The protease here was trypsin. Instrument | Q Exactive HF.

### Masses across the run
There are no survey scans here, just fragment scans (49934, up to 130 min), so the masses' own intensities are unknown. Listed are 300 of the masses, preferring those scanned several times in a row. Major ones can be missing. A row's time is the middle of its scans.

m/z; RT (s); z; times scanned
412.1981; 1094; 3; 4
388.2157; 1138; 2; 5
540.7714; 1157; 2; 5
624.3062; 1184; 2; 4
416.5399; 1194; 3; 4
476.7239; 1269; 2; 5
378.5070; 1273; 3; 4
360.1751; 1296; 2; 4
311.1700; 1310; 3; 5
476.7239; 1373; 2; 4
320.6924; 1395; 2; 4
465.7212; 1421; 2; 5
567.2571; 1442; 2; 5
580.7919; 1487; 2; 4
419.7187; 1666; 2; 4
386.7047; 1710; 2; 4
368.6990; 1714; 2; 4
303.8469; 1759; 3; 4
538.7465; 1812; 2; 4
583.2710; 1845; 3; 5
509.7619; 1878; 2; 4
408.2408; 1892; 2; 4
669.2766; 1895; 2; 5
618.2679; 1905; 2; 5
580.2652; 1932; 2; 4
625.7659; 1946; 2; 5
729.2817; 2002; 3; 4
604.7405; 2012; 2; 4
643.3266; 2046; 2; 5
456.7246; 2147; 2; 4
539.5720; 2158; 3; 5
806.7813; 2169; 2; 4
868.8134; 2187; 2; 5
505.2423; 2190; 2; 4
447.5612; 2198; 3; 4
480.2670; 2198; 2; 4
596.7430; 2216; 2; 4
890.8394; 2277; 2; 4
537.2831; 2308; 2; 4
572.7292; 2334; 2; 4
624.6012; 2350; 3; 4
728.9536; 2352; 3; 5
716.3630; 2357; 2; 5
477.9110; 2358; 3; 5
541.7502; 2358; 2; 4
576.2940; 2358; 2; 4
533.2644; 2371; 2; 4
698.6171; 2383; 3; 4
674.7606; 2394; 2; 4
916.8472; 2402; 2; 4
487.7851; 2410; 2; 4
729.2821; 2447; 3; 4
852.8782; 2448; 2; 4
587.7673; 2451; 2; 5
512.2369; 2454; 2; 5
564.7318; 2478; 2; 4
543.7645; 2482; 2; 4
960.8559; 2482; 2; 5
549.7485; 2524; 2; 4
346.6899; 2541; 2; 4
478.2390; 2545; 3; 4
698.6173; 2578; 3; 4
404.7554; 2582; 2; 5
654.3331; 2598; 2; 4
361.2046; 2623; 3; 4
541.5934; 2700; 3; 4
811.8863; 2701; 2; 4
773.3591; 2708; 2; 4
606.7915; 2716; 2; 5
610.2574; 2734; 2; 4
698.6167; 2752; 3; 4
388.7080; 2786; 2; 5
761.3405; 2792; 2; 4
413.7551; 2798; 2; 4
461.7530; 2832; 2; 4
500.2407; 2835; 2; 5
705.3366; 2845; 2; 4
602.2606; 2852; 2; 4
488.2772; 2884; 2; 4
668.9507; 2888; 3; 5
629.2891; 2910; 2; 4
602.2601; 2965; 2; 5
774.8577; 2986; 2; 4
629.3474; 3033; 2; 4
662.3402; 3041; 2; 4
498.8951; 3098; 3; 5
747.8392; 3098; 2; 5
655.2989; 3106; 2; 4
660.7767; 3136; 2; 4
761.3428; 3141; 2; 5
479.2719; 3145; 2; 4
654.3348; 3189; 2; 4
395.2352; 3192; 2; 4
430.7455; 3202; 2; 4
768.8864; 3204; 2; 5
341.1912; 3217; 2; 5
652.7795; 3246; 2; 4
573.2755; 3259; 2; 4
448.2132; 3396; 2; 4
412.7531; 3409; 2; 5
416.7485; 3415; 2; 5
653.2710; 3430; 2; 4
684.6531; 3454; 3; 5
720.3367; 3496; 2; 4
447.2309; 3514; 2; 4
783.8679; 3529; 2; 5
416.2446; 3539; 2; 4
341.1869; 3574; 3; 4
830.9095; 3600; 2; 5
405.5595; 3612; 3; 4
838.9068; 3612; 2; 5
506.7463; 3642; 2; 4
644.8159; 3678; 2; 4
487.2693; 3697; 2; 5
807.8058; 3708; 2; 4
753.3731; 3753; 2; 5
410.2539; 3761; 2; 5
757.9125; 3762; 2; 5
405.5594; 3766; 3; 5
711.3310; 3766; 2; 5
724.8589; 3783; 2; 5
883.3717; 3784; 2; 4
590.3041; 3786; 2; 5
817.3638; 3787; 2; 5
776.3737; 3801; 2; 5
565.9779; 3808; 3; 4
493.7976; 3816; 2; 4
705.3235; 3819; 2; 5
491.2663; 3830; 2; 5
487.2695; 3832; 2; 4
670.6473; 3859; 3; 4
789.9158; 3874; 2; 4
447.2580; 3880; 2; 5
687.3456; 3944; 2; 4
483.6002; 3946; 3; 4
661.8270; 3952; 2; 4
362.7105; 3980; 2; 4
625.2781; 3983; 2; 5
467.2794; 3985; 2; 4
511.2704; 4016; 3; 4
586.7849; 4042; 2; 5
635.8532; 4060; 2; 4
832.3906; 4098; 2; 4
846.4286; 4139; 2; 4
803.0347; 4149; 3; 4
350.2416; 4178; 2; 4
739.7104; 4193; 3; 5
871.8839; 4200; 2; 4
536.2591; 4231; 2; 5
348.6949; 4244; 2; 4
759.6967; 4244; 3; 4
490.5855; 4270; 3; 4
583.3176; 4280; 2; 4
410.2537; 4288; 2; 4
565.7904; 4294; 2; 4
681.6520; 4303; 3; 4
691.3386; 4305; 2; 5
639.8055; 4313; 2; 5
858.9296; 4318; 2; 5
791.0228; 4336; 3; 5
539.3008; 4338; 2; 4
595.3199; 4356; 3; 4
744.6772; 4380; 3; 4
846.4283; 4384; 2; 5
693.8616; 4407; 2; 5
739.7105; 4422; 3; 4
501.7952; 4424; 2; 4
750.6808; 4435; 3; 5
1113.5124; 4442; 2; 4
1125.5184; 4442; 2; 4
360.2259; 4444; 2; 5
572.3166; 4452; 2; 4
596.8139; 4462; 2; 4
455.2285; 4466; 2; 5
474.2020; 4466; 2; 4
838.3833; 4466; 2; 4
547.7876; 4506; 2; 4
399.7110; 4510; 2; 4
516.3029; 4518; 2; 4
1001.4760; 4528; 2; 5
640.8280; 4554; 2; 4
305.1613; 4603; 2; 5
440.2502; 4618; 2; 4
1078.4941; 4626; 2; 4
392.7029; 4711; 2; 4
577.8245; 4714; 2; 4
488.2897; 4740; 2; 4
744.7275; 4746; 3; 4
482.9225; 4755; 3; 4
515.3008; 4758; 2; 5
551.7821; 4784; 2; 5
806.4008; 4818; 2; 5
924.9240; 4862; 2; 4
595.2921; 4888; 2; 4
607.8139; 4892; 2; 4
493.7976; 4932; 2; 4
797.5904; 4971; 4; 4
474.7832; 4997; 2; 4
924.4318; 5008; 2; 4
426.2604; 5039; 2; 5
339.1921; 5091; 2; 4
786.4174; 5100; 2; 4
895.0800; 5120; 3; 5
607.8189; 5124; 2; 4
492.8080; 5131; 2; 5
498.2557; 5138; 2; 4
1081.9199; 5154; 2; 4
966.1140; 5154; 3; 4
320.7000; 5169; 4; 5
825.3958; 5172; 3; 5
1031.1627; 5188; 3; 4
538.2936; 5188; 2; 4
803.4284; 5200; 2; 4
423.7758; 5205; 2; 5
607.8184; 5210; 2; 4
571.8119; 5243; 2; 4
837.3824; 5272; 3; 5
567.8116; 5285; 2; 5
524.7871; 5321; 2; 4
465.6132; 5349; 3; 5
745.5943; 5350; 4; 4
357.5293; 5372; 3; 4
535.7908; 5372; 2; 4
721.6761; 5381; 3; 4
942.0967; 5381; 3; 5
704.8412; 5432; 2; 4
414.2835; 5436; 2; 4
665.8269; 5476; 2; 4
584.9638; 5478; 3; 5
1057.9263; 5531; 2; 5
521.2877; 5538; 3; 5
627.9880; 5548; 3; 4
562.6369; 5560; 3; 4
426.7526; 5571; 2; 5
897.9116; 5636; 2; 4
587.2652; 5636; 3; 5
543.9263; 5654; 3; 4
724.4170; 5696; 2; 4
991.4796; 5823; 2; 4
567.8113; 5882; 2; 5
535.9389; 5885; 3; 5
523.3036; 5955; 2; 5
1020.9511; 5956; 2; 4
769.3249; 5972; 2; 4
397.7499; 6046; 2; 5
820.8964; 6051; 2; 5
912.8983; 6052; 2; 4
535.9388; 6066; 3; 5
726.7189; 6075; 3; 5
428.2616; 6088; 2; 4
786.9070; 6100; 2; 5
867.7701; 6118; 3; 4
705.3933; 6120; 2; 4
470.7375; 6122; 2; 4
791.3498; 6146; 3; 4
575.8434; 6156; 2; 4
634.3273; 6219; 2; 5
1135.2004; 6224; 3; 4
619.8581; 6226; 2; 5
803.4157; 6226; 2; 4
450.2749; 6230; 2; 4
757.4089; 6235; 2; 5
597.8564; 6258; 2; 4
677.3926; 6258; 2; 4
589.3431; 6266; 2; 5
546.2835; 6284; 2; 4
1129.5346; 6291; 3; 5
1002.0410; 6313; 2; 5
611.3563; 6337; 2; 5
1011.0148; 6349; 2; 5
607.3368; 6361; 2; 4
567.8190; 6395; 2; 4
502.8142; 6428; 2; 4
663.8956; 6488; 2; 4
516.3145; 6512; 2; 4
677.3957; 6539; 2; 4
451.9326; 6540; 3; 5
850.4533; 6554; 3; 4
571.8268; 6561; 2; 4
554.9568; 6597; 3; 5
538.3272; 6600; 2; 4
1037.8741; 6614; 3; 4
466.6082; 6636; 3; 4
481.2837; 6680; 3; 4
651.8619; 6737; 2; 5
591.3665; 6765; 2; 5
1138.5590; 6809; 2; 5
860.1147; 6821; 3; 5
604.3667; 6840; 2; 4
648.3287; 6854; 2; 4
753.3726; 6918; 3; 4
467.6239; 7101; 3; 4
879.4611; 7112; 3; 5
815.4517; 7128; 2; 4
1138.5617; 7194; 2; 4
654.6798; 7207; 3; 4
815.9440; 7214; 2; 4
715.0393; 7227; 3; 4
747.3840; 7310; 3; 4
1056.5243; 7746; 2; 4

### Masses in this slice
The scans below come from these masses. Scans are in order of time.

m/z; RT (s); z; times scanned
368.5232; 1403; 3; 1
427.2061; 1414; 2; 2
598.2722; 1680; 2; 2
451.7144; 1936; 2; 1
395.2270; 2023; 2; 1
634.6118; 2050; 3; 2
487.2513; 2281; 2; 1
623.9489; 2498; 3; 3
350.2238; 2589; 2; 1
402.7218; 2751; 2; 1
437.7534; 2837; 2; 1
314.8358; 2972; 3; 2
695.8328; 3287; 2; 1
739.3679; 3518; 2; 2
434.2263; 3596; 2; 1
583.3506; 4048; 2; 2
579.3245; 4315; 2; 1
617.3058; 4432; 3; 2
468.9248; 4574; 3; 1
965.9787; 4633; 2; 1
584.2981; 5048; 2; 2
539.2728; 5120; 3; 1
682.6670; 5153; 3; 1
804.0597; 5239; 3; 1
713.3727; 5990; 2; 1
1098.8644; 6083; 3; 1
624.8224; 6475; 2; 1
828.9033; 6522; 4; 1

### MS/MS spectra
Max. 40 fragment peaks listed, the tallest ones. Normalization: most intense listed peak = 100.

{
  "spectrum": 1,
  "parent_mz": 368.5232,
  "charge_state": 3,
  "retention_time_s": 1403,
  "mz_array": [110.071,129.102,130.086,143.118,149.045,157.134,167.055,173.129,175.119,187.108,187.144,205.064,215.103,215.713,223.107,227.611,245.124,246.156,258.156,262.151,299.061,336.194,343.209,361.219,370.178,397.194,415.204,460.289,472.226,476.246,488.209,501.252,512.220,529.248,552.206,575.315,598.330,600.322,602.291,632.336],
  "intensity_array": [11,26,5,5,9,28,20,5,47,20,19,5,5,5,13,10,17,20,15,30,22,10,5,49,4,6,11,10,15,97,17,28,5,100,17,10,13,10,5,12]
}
Leading candidate: RGNSGGVDVSR - almost certain
Ions assigned:
175.119 → y1
262.151 → y2
361.219 → y3
476.246 → y4
575.315 → y5
632.336 → y6
415.204 → b4
472.226 → b5
529.248 → b6
245.124 → y2-NH3
343.209 → y3-H2O
397.194 → b4-H2O
227.611 → b5-H2O++
512.220 → b6-NH3
501.252 → a6
187.108 → internal VS
215.103 → internal VD

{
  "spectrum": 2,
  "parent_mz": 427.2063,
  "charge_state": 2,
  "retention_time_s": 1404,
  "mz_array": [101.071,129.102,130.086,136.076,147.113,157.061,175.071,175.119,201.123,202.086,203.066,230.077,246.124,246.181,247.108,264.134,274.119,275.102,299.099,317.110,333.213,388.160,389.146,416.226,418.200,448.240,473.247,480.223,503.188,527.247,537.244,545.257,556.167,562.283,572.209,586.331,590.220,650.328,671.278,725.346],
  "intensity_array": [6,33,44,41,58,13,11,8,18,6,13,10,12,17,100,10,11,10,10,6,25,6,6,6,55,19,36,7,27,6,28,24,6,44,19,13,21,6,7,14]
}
Leading candidate: QYNDSVK - almost certain
Ions assigned:
147.113 → y1
246.181 → y2
333.213 → y3
448.240 → y4
562.283 → y5
725.346 → y6
129.102 → y1-H2O
130.086 → y1-NH3
545.257 → y5-NH3
274.119 → b2-H2O
275.102 → b2-NH3
388.160 → b3-H2O
389.146 → b3-NH3
503.188 → b4-H2O
590.220 → b5-H2O
101.071 → a1
264.134 → a2
418.200 → parent-H2O++
175.071 → internal DS-CO
203.066 → internal DS
230.077 → internal ND
299.099 → internal NDS-H2O
317.110 → internal NDS
136.076 → imm(Y)

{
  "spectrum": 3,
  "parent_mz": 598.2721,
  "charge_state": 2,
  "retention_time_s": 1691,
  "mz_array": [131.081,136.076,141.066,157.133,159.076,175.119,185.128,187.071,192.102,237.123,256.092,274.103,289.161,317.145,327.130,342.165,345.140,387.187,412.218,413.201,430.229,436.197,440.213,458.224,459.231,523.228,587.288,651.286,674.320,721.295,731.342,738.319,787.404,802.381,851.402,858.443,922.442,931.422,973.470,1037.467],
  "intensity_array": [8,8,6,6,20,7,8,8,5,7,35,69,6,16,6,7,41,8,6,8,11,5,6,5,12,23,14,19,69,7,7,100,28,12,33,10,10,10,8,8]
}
Leading candidate: YTEAGDNVGNR - almost certain
Ions assigned:
175.119 → y1
289.161 → y2
674.320 → y6
731.342 → y7
802.381 → y8
931.422 → y9
237.123 → a2
136.076 → imm(Y)

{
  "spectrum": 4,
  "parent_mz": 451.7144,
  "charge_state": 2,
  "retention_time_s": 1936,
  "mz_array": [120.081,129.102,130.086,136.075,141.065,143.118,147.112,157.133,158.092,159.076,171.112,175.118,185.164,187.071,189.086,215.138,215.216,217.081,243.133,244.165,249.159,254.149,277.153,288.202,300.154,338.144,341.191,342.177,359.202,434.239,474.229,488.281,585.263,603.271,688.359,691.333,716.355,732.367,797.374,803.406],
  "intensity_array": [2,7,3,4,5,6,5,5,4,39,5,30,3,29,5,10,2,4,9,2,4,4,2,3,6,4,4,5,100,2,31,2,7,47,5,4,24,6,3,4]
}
Leading candidate: DALEDPSR - almost certain
Ions assigned:
175.118 → y1
359.202 → y3
474.229 → y4
603.271 → y5
716.355 → y6
187.071 → b2
300.154 → b3
158.092 → y1-NH3
341.191 → y3-H2O
342.177 → y3-NH3
585.263 → y5-H2O
159.076 → a2
215.138 → internal LE-CO
243.133 → internal LE

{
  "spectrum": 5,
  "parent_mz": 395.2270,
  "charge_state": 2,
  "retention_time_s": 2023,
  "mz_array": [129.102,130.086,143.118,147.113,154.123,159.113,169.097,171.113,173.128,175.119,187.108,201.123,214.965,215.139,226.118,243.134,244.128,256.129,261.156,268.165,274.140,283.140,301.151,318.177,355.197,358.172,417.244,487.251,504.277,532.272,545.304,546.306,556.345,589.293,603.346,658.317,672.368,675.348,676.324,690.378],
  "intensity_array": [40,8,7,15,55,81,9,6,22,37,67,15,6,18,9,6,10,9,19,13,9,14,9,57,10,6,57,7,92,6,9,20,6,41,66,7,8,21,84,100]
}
Leading candidate: VSVSVGNK - almost certain
Ions assigned:
147.113 → y1
261.156 → y2
318.177 → y3
417.244 → y4
504.277 → y5
603.346 → y6
690.378 → y7
187.108 → b2
129.102 → y1-H2O
130.086 → y1-NH3
244.128 → y2-NH3
301.151 → y3-NH3
487.251 → y5-NH3
672.368 → y7-H2O
169.097 → b2-H2O
268.165 → b3-H2O
355.197 → b4-H2O
159.113 → a2
256.129 → internal SVS-H2O
274.140 → internal SVS
358.172 → internal SVGN

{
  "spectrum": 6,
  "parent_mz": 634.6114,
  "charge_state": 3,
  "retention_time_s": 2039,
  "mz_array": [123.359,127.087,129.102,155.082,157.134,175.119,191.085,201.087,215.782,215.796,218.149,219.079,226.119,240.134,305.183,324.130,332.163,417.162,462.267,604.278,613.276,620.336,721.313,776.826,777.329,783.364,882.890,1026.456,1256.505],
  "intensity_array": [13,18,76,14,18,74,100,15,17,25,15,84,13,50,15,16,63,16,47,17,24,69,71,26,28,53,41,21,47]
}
Leading candidate: M[Oxidation]ALEGKDDNEM[Dioxidation]GTTSVR - highly likely
Ions assigned:
175.119 → y1
462.267 → y4
620.336 → y6
783.364 → y7
1026.456 → y9
1256.505 → y11
721.313 → y13++
219.079 → b2
332.163 → b3
776.826 → y14-H2O++
777.329 → y14-NH3++
155.082 → b2-CH4SO
191.085 → a2
613.276 → parent-CH4SO+++

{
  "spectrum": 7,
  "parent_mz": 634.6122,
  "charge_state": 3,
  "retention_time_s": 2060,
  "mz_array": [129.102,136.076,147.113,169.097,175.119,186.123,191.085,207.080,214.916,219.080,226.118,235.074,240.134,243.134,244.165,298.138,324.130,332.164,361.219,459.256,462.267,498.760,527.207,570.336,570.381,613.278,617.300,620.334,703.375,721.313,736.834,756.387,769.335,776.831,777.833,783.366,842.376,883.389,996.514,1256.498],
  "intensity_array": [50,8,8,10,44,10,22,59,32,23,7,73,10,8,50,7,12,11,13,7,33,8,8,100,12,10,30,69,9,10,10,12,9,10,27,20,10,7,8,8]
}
Same precursor as scan 6 and at about the same time. Shared peaks include scan 6's b2, b3, y1, y4, y6, y7, y11 and y13++.
Leading candidate: M[Oxidation]ALEGKDDNEM[Dioxidation]GTTSVR - highly likely
Ions assigned:
175.119 → y1
361.219 → y3
462.267 → y4
620.334 → y6
783.366 → y7
1256.498 → y11
721.313 → y13++
842.376 → y15++
219.080 → b2
332.164 → b3
776.831 → y14-H2O++
191.085 → a2
613.278 → parent-CH4SO+++

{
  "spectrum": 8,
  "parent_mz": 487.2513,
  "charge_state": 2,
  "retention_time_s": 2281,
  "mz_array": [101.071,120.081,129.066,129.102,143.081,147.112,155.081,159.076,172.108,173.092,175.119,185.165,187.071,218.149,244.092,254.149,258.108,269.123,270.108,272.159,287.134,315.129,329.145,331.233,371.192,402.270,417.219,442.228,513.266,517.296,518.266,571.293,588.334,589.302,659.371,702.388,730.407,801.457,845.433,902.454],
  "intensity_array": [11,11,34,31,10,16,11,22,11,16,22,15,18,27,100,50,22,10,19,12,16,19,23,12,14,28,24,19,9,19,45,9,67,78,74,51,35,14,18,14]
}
Leading candidate: AGDAAADALAK - almost certain
Ions assigned:
147.112 → y1
218.149 → y2
331.233 → y3
402.270 → y4
517.296 → y5
588.334 → y6
659.371 → y7
730.407 → y8
845.433 → y9
902.454 → y10
129.066 → b2
244.092 → b3
315.129 → b4
129.102 → y1-H2O
101.071 → a2
287.134 → a4
143.081 → internal AA
159.076 → internal DA-CO
187.071 → internal DA
258.108 → internal DAA
329.145 → internal DAAA
371.192 → internal ADAL
Another precursor seems to contribute: ATVLATGGAGR (2+), giving b2 173.092, y1 175.119, b3 272.159, y5 417.219, y6 518.266, y7 589.302, y8 702.388, y9 801.457

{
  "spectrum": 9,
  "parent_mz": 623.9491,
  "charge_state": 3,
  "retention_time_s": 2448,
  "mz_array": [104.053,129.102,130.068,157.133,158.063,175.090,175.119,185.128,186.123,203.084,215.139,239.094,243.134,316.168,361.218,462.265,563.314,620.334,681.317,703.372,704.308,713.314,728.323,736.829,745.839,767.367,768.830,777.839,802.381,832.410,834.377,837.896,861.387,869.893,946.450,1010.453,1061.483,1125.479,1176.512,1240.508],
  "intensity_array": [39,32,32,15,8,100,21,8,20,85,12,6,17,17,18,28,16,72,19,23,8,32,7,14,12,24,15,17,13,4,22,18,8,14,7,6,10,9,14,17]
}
Against scan 6, the neutral mass is about 31.99 Da lighter. Recurring here: scan 6's y1, y4 and y6.
Leading candidate: MALEGKDDNEM[Oxidation]GTTSVR - almost certain
Ions assigned:
175.119 → y1
361.218 → y3
462.265 → y4
563.314 → y5
620.334 → y6
767.367 → y7
1010.453 → y9
1125.479 → y10
1240.508 → y11
713.314 → y13++
777.839 → y14++
834.377 → y15++
869.893 → y16++
203.084 → b2
316.168 → b3
703.372 → y7-CH4SO
832.410 → y8-CH4SO
946.450 → y9-CH4SO
1061.483 → y10-CH4SO
1176.512 → y11-CH4SO
681.317 → y13-CH4SO++
704.308 → y13-H2O++
745.839 → y14-CH4SO++
768.830 → y14-H2O++
802.381 → y15-CH4SO++
837.896 → y16-CH4SO++
861.387 → y16-NH3++
728.323 → b7-NH3
175.090 → a2
157.133 → internal AL-CO
185.128 → internal AL
186.123 → internal GK
215.139 → internal LE-CO
243.134 → internal LE
104.053 → imm(M)

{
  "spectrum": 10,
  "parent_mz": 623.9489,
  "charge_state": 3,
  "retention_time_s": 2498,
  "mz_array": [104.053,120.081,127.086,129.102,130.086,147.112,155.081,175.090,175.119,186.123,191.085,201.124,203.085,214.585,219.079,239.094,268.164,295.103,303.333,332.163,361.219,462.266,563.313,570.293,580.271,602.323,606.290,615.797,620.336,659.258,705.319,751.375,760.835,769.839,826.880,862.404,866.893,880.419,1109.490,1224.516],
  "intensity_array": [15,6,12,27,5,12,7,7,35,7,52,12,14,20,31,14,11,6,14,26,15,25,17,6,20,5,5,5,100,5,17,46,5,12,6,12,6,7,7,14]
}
The same precursor as scan 9. A modification may sit on another residue here, which would move the fragments between the two sites. Recurring here: that scan's y1, y3, y4, y5 and y6.
Leading candidate: M[Oxidation]ALEGKDDNEMGTTSVR - almost certain
Ions assigned:
175.119 → y1
361.219 → y3
462.266 → y4
563.313 → y5
620.336 → y6
751.375 → y7
880.419 → y8
1109.490 → y10
1224.516 → y11
705.319 → y13++
769.839 → y14++
219.079 → b2
332.163 → b3
602.323 → y6-H2O
862.404 → y8-H2O
760.835 → y14-H2O++
155.081 → b2-CH4SO
268.164 → b3-CH4SO
191.085 → a2
186.123 → internal GK
104.053 → imm(M)

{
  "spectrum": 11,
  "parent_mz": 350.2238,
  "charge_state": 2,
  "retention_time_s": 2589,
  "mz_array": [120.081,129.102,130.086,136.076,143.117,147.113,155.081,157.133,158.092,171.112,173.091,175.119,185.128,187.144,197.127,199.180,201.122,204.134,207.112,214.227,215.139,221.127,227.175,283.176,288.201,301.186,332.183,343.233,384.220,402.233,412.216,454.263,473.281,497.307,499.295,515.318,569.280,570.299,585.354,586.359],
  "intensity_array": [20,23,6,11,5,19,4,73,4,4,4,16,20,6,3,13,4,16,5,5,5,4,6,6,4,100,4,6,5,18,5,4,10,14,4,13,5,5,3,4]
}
Leading candidate: ALLTPGK - highly likely
Ions assigned:
147.113 → y1
204.134 → y2
301.186 → y3
402.233 → y4
515.318 → y5
185.128 → b2
129.102 → y1-H2O
130.086 → y1-NH3
283.176 → y3-H2O
384.220 → y4-H2O
497.307 → y5-H2O
157.133 → a2
155.081 → internal PG
187.144 → internal LT-CO
197.127 → internal LT-H2O
199.180 → internal LL-CO
215.139 → internal LT
227.175 → internal LL

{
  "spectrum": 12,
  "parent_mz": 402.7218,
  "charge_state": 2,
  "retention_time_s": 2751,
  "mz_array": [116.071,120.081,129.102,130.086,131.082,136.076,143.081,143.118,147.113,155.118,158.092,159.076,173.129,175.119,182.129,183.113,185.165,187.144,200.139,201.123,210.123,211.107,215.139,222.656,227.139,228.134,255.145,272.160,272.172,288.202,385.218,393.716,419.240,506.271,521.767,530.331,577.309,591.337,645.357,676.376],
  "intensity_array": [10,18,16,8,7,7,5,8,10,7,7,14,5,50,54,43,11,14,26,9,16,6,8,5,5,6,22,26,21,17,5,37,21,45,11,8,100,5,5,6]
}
Leading candidate: QVASFPR - highly likely
Ions assigned:
175.119 → y1
272.172 → y2
419.240 → y3
506.271 → y4
577.309 → y5
676.376 → y6
228.134 → b2
158.092 → y1-NH3
255.145 → y2-NH3
210.123 → b2-H2O
211.107 → b2-NH3
200.139 → a2
393.716 → parent-H2O++
131.082 → internal AS-CO
159.076 → internal AS
120.081 → imm(F)

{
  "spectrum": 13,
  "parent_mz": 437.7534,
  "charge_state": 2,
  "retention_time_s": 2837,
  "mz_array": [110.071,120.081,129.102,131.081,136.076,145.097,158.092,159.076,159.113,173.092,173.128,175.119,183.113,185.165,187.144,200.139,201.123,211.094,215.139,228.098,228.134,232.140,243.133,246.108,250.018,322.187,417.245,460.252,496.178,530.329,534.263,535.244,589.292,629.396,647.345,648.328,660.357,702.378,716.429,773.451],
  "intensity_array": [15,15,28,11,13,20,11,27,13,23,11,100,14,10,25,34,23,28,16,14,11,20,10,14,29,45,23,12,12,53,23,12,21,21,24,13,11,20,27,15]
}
Leading candidate: TGSVLIER - almost certain
Ions assigned:
175.119 → y1
417.245 → y3
530.329 → y4
629.396 → y5
716.429 → y6
773.451 → y7
159.076 → b2
246.108 → b3
158.092 → y1-NH3
228.098 → b3-H2O
131.081 → a2

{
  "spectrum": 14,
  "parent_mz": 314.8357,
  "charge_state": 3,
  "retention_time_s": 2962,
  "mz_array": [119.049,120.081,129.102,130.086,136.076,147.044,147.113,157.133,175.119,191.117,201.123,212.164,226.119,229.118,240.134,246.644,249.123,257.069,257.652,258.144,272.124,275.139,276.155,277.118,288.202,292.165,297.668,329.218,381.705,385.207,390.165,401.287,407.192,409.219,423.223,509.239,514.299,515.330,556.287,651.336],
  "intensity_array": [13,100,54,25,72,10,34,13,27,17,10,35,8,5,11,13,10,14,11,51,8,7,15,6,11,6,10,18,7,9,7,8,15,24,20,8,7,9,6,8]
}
Leading candidate: YKDLFEK - almost certain
Ions assigned:
147.113 → y1
276.155 → y2
423.223 → y3
651.336 → y5
292.165 → b2
407.192 → b3
129.102 → y1-H2O
130.086 → y1-NH3
258.144 → y2-H2O
381.705 → y6-NH3++
275.139 → b2-NH3
390.165 → b3-NH3
201.123 → internal DL-CO
229.118 → internal DL
249.123 → internal FE-CO
277.118 → internal FE
120.081 → imm(F)
136.076 → imm(Y)

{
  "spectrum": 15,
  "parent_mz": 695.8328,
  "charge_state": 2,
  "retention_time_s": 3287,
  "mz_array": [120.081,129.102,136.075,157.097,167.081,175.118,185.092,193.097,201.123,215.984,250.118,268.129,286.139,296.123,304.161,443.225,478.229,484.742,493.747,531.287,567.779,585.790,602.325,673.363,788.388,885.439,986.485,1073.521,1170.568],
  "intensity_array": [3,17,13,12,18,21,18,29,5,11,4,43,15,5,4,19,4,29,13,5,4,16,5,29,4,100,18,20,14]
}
Leading candidate: GYPSTPDAANIER - almost certain
Ions assigned:
175.118 → y1
304.161 → y2
531.287 → y4
602.325 → y5
673.363 → y6
788.388 → y7
885.439 → y8
443.225 → y8++
986.485 → y9
493.747 → y9++
1073.521 → y10
1170.568 → y11
585.790 → y11++
484.742 → y9-H2O++
193.097 → a2
157.097 → internal PS-CO
167.081 → internal PS-H2O
185.092 → internal PS
268.129 → internal PST-H2O
286.139 → internal PST
136.075 → imm(Y)

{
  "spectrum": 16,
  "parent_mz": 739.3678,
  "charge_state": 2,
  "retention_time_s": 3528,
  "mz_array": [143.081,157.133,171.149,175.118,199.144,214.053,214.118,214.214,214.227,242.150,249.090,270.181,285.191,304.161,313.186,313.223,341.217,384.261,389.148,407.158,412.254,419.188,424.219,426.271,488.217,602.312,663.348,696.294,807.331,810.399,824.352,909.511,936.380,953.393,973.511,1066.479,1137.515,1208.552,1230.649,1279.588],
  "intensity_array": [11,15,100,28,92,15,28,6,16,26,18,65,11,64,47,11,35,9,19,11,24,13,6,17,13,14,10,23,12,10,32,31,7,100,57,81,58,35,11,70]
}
Leading candidate: VVAAAIEQNYDER - almost certain
Ions assigned:
175.118 → y1
304.161 → y2
419.188 → y3
696.294 → y5
824.352 → y6
953.393 → y7
1066.479 → y8
1137.515 → y9
1208.552 → y10
1279.588 → y11
199.144 → b2
270.181 → b3
341.217 → b4
412.254 → b5
807.331 → y6-NH3
171.149 → a2
313.223 → a4
384.261 → a5
143.081 → internal AA
214.118 → internal AAA
242.150 → internal VAA
313.186 → internal VAAA

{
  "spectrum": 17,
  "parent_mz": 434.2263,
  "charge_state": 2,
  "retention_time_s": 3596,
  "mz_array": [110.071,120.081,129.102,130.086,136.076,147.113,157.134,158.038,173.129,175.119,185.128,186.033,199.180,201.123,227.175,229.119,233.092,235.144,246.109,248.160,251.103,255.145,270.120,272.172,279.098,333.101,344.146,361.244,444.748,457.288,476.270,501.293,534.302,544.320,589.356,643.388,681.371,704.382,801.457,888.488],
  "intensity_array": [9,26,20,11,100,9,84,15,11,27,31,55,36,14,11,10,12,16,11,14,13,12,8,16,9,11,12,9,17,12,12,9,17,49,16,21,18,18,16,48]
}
Leading candidate: YDIDLTK - almost certain
Ions assigned:
147.113 → y1
248.160 → y2
361.244 → y3
476.270 → y4
589.356 → y5
704.382 → y6
279.098 → b2
129.102 → y1-H2O
130.086 → y1-NH3
251.103 → a2
344.146 → internal DID
136.076 → imm(Y)

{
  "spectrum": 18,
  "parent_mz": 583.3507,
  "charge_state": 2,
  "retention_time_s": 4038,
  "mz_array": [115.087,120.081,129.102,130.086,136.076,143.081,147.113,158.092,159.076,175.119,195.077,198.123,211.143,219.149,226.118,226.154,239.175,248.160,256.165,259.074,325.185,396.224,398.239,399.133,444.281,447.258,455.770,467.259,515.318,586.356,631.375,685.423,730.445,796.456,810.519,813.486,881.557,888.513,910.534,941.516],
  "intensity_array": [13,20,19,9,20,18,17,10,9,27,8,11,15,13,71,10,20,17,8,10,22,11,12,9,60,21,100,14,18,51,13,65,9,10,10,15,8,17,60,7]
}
Leading candidate: AALPQVAAPVTK - almost certain
Ions assigned:
147.113 → y1
248.160 → y2
444.281 → y4
515.318 → y5
586.356 → y6
685.423 → y7
813.486 → y8
910.534 → y9
455.770 → y9++
143.081 → b2
256.165 → b3
129.102 → y1-H2O
130.086 → y1-NH3
796.456 → y8-NH3
398.239 → y8-H2O++
447.258 → y9-NH3++
115.087 → a2
198.123 → internal PQ-CO
211.143 → internal LP
226.118 → internal PQ
325.185 → internal PQV
396.224 → internal PQVA
467.259 → internal PQVAA

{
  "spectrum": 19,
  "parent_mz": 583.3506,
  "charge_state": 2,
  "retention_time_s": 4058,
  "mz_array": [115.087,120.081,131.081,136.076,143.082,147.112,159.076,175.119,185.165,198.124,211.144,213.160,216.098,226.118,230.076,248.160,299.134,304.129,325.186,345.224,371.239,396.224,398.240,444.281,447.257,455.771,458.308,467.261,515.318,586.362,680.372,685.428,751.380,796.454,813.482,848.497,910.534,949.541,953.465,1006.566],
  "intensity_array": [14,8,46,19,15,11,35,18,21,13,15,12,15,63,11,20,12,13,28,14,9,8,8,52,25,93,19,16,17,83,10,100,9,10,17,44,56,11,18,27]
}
The same precursor as scan 18 and at about the same time. Recurring here: that scan's y1, y2, y4, y5, y7, y8, y9 and y9++.
Leading candidate: AALPQVAAPVTK - almost certain
Ions assigned:
147.112 → y1
248.160 → y2
444.281 → y4
515.318 → y5
685.428 → y7
813.482 → y8
910.534 → y9
455.771 → y9++
143.082 → b2
796.454 → y8-NH3
398.240 → y8-H2O++
447.257 → y9-NH3++
115.087 → a2
198.124 → internal PQ-CO
211.144 → internal LP
226.118 → internal PQ
325.186 → internal PQV
396.224 → internal PQVA
467.261 → internal PQVAA
Another precursor seems to contribute: SAGTYVQIVAR (2+), giving b2 159.076, y1 175.119, b3 216.098, y3 345.224, y4 458.308, y7 848.497, y8 949.541, y9 1006.566

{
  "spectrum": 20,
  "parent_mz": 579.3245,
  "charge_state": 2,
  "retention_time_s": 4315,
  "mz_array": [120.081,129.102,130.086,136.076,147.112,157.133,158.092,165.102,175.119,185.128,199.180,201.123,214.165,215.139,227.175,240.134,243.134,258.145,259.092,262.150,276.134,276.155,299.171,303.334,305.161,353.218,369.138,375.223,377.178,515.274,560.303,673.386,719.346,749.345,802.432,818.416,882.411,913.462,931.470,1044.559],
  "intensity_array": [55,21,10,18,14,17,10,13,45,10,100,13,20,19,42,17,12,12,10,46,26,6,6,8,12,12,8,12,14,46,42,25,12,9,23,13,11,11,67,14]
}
Leading candidate: LLEELGQVEK - almost certain
Ions assigned:
147.112 → y1
276.155 → y2
375.223 → y3
560.303 → y5
673.386 → y6
802.432 → y7
931.470 → y8
1044.559 → y9
227.175 → b2
129.102 → y1-H2O
130.086 → y1-NH3
258.145 → y2-H2O
913.462 → y8-H2O
199.180 → a2
215.139 → internal LE-CO
243.134 → internal LE
259.092 → internal EE
299.171 → internal LGQ

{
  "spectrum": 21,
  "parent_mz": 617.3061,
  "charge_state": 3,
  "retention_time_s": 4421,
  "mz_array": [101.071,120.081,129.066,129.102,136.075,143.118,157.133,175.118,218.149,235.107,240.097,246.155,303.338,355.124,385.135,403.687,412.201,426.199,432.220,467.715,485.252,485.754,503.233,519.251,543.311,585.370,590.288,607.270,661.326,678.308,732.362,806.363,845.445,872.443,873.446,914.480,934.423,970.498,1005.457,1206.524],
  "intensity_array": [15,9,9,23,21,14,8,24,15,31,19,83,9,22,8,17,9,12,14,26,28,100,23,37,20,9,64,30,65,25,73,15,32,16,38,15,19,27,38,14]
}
Leading candidate: KDYEAAQQALAAASADAR - almost certain
Ions assigned:
175.118 → y1
246.155 → y2
432.220 → y4
519.251 → y5
590.288 → y6
661.326 → y7
732.362 → y8
845.445 → y9
607.270 → b5
678.308 → b6
806.363 → b7
403.687 → b7++
934.423 → b8
467.715 → b8++
1005.457 → b9
503.233 → b9++
101.071 → imm(Q)
136.075 → imm(Y)

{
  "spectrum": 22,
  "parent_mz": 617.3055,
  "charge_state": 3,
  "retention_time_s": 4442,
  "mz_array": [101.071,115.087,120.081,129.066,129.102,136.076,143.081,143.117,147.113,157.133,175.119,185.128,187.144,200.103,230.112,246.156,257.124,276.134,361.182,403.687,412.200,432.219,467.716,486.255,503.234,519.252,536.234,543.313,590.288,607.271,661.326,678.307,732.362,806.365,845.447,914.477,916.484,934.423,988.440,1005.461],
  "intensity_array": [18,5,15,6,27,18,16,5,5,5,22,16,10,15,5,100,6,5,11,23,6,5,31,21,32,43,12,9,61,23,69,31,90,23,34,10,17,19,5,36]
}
The same precursor as scan 21 and at about the same time. Shared peaks include that scan's y1, y2, y4, y5, y6, y7, y8 and y9.
Leading candidate: KDYEAAQQALAAASADAR - almost certain
Ions assigned:
175.119 → y1
246.156 → y2
361.182 → y3
432.219 → y4
519.252 → y5
590.288 → y6
661.326 → y7
732.362 → y8
845.447 → y9
916.484 → y10
536.234 → b4
607.271 → b5
678.307 → b6
806.365 → b7
403.687 → b7++
934.423 → b8
467.716 → b8++
1005.461 → b9
503.234 → b9++
988.440 → b9-NH3
115.087 → internal AA-CO
143.081 → internal AA
157.133 → internal AL-CO
185.128 → internal AL
200.103 → internal AQ
230.112 → internal AAS
257.124 → internal QQ
101.071 → imm(Q)
136.076 → imm(Y)

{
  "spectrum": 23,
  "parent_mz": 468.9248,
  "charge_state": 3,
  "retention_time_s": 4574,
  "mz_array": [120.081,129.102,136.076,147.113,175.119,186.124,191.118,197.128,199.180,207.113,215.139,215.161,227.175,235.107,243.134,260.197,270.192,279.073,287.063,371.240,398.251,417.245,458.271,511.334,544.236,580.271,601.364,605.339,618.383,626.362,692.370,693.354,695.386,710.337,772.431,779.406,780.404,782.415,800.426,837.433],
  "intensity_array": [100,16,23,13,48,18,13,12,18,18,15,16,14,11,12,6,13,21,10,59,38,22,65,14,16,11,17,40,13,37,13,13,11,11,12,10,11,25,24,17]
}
Leading candidate: RLQLDSSFSPVR - almost certain
Ions assigned:
175.119 → y1
371.240 → y3
186.124 → y3++
458.271 → y4
605.339 → y5
692.370 → y6
779.406 → y7
270.192 → b2
398.251 → b3
511.334 → b4
626.362 → b5
800.426 → b7
191.118 → b3-NH3++
695.386 → b6-H2O
782.415 → b7-H2O
772.431 → a7
197.128 → internal PV
207.113 → internal SF-CO
235.107 → internal SF
120.081 → imm(F)

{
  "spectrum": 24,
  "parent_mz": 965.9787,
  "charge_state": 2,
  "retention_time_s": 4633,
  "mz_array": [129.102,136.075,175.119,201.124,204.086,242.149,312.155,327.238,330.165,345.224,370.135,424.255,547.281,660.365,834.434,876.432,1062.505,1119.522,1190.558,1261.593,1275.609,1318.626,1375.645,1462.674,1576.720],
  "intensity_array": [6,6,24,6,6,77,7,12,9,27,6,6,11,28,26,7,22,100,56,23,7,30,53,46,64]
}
Leading candidate: AGLINSGGAAGGETDLSDAVR - almost certain
Ions assigned:
175.119 → y1
345.224 → y3
547.281 → y5
660.365 → y6
876.432 → y8
1062.505 → y10
1119.522 → y11
1190.558 → y12
1261.593 → y13
1318.626 → y14
1375.645 → y15
1462.674 → y16
1576.720 → y17
242.149 → b3
201.124 → internal LS
312.155 → internal TDL-H2O
330.165 → internal TDL

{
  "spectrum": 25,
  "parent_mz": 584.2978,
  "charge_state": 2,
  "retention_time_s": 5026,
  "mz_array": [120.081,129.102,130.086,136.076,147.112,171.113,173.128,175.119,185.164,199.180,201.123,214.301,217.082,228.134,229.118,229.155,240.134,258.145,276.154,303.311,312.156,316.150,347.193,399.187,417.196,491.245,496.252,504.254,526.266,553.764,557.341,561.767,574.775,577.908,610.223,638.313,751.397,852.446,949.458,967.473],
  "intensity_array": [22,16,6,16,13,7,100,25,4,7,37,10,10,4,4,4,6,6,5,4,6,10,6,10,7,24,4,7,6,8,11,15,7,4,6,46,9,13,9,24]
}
Leading candidate: SLDTIFGSAEK - almost certain
Ions assigned:
147.112 → y1
276.154 → y2
347.193 → y3
491.245 → y5
638.313 → y6
751.397 → y7
852.446 → y8
967.473 → y9
201.123 → b2
316.150 → b3
417.196 → b4
129.102 → y1-H2O
130.086 → y1-NH3
258.145 → y2-H2O
949.458 → y9-H2O
399.187 → b4-H2O
173.128 → a2
217.082 → internal DT
229.118 → internal LD
120.081 → imm(F)

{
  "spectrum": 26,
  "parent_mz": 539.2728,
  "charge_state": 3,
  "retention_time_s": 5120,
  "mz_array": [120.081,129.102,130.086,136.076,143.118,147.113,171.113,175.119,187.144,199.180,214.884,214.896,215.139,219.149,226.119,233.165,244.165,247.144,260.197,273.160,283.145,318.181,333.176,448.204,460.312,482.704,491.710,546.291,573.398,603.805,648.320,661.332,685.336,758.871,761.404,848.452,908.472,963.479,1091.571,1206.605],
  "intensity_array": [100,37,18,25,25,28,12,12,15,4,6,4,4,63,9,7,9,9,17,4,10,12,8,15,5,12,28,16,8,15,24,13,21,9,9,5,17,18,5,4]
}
Leading candidate: VFYDKDC[Carbamidomethyl]DLSLIK - almost certain
Ions assigned:
147.113 → y1
260.197 → y2
187.144 → y3++
460.312 → y4
573.398 → y5
848.452 → y7
963.479 → y8
1091.571 → y9
546.291 → y9++
1206.605 → y10
603.805 → y10++
685.336 → y11++
758.871 → y12++
247.144 → b2
129.102 → y1-H2O
130.086 → y1-NH3
219.149 → a2
120.081 → imm(F)
136.076 → imm(Y)

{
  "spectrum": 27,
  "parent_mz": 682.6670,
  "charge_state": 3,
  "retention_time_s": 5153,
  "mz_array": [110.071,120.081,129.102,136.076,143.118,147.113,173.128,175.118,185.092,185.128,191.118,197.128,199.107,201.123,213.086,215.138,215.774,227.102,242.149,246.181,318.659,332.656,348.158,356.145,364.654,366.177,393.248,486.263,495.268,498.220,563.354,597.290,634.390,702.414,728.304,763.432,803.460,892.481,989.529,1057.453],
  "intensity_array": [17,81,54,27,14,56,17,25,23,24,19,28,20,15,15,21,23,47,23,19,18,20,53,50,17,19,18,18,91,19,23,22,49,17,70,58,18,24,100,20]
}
Leading candidate: LDHSQM[Oxidation]LTDPEEAAVFVK - almost certain
Ions assigned:
147.113 → y1
246.181 → y2
393.248 → y3
197.128 → y3++
563.354 → y5
634.390 → y6
763.432 → y7
892.481 → y8
989.529 → y9
495.268 → y9++
366.177 → b3
728.304 → b6
364.654 → b6++
1057.453 → b9
129.102 → y1-H2O
486.263 → y9-H2O++
356.145 → b6-NH3++
201.123 → a2
185.092 → internal DP-CO
199.107 → internal PE-CO
213.086 → internal DP
215.138 → internal LT
227.102 → internal PE
242.149 → internal AAV
498.220 → internal PEEAA
597.290 → internal PEEAAV
110.071 → imm(H)
120.081 → imm(F)

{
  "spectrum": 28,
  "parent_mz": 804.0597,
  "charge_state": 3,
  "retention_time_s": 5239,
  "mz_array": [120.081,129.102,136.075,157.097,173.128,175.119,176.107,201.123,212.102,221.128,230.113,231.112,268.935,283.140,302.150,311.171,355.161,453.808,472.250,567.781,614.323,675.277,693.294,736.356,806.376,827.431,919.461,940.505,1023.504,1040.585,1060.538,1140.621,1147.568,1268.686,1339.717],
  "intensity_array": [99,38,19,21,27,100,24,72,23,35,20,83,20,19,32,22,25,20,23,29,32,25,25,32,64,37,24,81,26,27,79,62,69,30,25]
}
Leading candidate: RGNDYSILNTESPNLTYAPER - highly likely
Ions assigned:
175.119 → y1
472.250 → y4
736.356 → y6
1060.538 → y9
1147.568 → y10
693.294 → b6
806.376 → b7
919.461 → b8
567.781 → b10++
675.277 → b6-H2O
136.075 → imm(Y)

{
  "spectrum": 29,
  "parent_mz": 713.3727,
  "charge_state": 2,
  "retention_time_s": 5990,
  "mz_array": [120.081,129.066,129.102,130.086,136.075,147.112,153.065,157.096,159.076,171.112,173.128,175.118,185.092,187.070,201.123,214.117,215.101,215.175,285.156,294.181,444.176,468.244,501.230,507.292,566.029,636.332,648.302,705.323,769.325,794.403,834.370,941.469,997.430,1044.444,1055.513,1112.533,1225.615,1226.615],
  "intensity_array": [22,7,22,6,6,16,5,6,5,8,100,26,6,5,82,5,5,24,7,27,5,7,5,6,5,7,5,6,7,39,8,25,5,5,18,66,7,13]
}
Leading candidate: SLIGNFGTENVFK - almost certain
Ions assigned:
147.112 → y1
294.181 → y2
507.292 → y4
636.332 → y5
794.403 → y7
941.469 → y8
1055.513 → y9
1112.533 → y10
1225.615 → y11
201.123 → b2
129.102 → y1-H2O
130.086 → y1-NH3
468.244 → b5-NH3
173.128 → a2
159.076 → internal GT
171.112 → internal IG
214.117 → internal NV
285.156 → internal IGN
120.081 → imm(F)

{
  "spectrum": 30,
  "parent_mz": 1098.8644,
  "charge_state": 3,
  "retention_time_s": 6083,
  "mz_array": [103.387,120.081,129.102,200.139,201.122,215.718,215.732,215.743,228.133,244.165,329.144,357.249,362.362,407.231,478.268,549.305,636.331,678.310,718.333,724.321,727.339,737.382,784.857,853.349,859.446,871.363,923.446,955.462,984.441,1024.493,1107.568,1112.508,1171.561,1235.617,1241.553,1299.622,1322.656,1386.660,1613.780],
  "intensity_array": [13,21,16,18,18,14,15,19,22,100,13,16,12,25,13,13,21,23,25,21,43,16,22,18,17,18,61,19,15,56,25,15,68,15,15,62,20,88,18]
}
Leading candidate: EAEGSHIM[Oxidation]LGAQNVDLNLSGAFTGETSAAM[Oxidation]LK - almost certain
Ions assigned:
407.231 → y3
478.268 → y4
549.305 → y5
636.331 → y6
737.382 → y7
923.446 → y9
1024.493 → y10
1171.561 → y11
1299.622 → y13
1386.660 → y14
1613.780 → y16
724.321 → b7
871.363 → b8
984.441 → b9
1112.508 → b11
727.339 → b14++
784.857 → b15++
129.102 → y1-H2O
859.446 → y9-CH4SO
1107.568 → y11-CH4SO
1235.617 → y13-CH4SO
1322.656 → y14-CH4SO
853.349 → b8-H2O
718.333 → b14-H2O++
200.139 → internal LN-CO
201.122 → internal LS
228.133 → internal LN
329.144 → internal NVD
120.081 → imm(F)

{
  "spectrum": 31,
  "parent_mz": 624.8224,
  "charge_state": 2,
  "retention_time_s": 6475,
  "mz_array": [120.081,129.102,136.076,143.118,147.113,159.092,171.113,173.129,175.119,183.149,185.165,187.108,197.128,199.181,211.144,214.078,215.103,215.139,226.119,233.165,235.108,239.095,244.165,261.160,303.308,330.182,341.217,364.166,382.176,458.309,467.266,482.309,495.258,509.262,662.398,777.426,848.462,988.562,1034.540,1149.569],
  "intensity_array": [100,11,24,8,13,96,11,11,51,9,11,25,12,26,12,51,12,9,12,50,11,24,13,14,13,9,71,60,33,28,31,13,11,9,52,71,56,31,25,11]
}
Leading candidate: VDWADGFGLIR - almost certain
Ions assigned:
175.119 → y1
458.309 → y4
662.398 → y6
777.426 → y7
848.462 → y8
1034.540 → y9
1149.569 → y10
215.103 → b2
509.262 → y9-NH3++
187.108 → a2
143.118 → internal GL-CO
171.113 → internal GL
120.081 → imm(F)
159.092 → imm(W)

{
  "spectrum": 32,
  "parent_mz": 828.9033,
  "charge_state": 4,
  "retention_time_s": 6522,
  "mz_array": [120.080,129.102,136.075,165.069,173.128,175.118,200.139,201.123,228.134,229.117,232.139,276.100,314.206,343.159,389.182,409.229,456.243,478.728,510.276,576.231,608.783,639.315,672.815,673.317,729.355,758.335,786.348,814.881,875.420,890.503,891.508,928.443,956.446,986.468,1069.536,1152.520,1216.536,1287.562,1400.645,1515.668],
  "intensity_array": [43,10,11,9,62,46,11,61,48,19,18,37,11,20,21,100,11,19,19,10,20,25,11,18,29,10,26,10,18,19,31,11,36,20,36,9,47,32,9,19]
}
Leading candidate: SLIAGHMTEIM[Dioxidation]QLLNLDLADDSLM[Oxidation]ETPHR - about even or SLIAGHM[Dioxidation]TEIMQLLNLDLADDSLM[Oxidation]ETPHR - less likely
Ions assigned (top candidate):
175.118 → y1
409.229 → y3
510.276 → y4
639.315 → y5
786.348 → y6
986.468 → y8
1287.562 → y11
1400.645 → y12
1515.668 → y13
758.335 → y13++
814.881 → y14++
928.443 → y16++
201.123 → b2
314.206 → b3
608.783 → b11++
672.815 → b12++
729.355 → b13++
1152.520 → y10-CH4SO
173.128 → a2
200.139 → internal LN-CO
228.134 → internal LN
229.117 → internal LD
343.159 → internal NLD
456.243 → internal LNLD
673.317 → b12++ isotope

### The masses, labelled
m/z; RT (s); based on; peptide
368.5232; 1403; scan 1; RGNSGGVDVSR
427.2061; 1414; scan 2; QYNDSVK
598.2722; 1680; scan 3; YTEAGDNVGNR
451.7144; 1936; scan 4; DALEDPSR
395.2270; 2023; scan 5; VSVSVGNK
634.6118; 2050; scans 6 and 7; M[Oxidation]ALEGKDDNEM[Dioxidation]GTTSVR
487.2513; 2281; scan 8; AGDAAADALAK
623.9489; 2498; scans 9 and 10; MALEGKDDNEM[Oxidation]GTTSVR
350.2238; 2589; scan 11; ALLTPGK
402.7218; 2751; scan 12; QVASFPR
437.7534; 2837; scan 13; TGSVLIER
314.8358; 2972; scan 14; YKDLFEK
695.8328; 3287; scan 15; GYPSTPDAANIER
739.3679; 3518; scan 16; VVAAAIEQNYDER
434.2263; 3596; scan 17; YDIDLTK
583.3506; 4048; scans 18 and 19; AALPQVAAPVTK
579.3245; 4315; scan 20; LLEELGQVEK
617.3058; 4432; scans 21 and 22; KDYEAAQQALAAASADAR
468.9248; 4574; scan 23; RLQLDSSFSPVR
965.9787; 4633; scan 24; AGLINSGGAAGGETDLSDAVR
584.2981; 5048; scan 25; SLDTIFGSAEK
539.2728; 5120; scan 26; VFYDKDC[Carbamidomethyl]DLSLIK
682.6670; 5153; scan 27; LDHSQM[Oxidation]LTDPEEAAVFVK
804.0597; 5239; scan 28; RGNDYSILNTESPNLTYAPER
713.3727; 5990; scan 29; SLIGNFGTENVFK
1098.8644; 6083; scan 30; EAEGSHIM[Oxidation]LGAQNVDLNLSGAFTGETSAAM[Oxidation]LK
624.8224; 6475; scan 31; VDWADGFGLIR
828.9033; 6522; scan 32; SLIAGHMTEIM[Dioxidation]QLLNLDLADDSLM[Oxidation]ETPHR (site uncertain)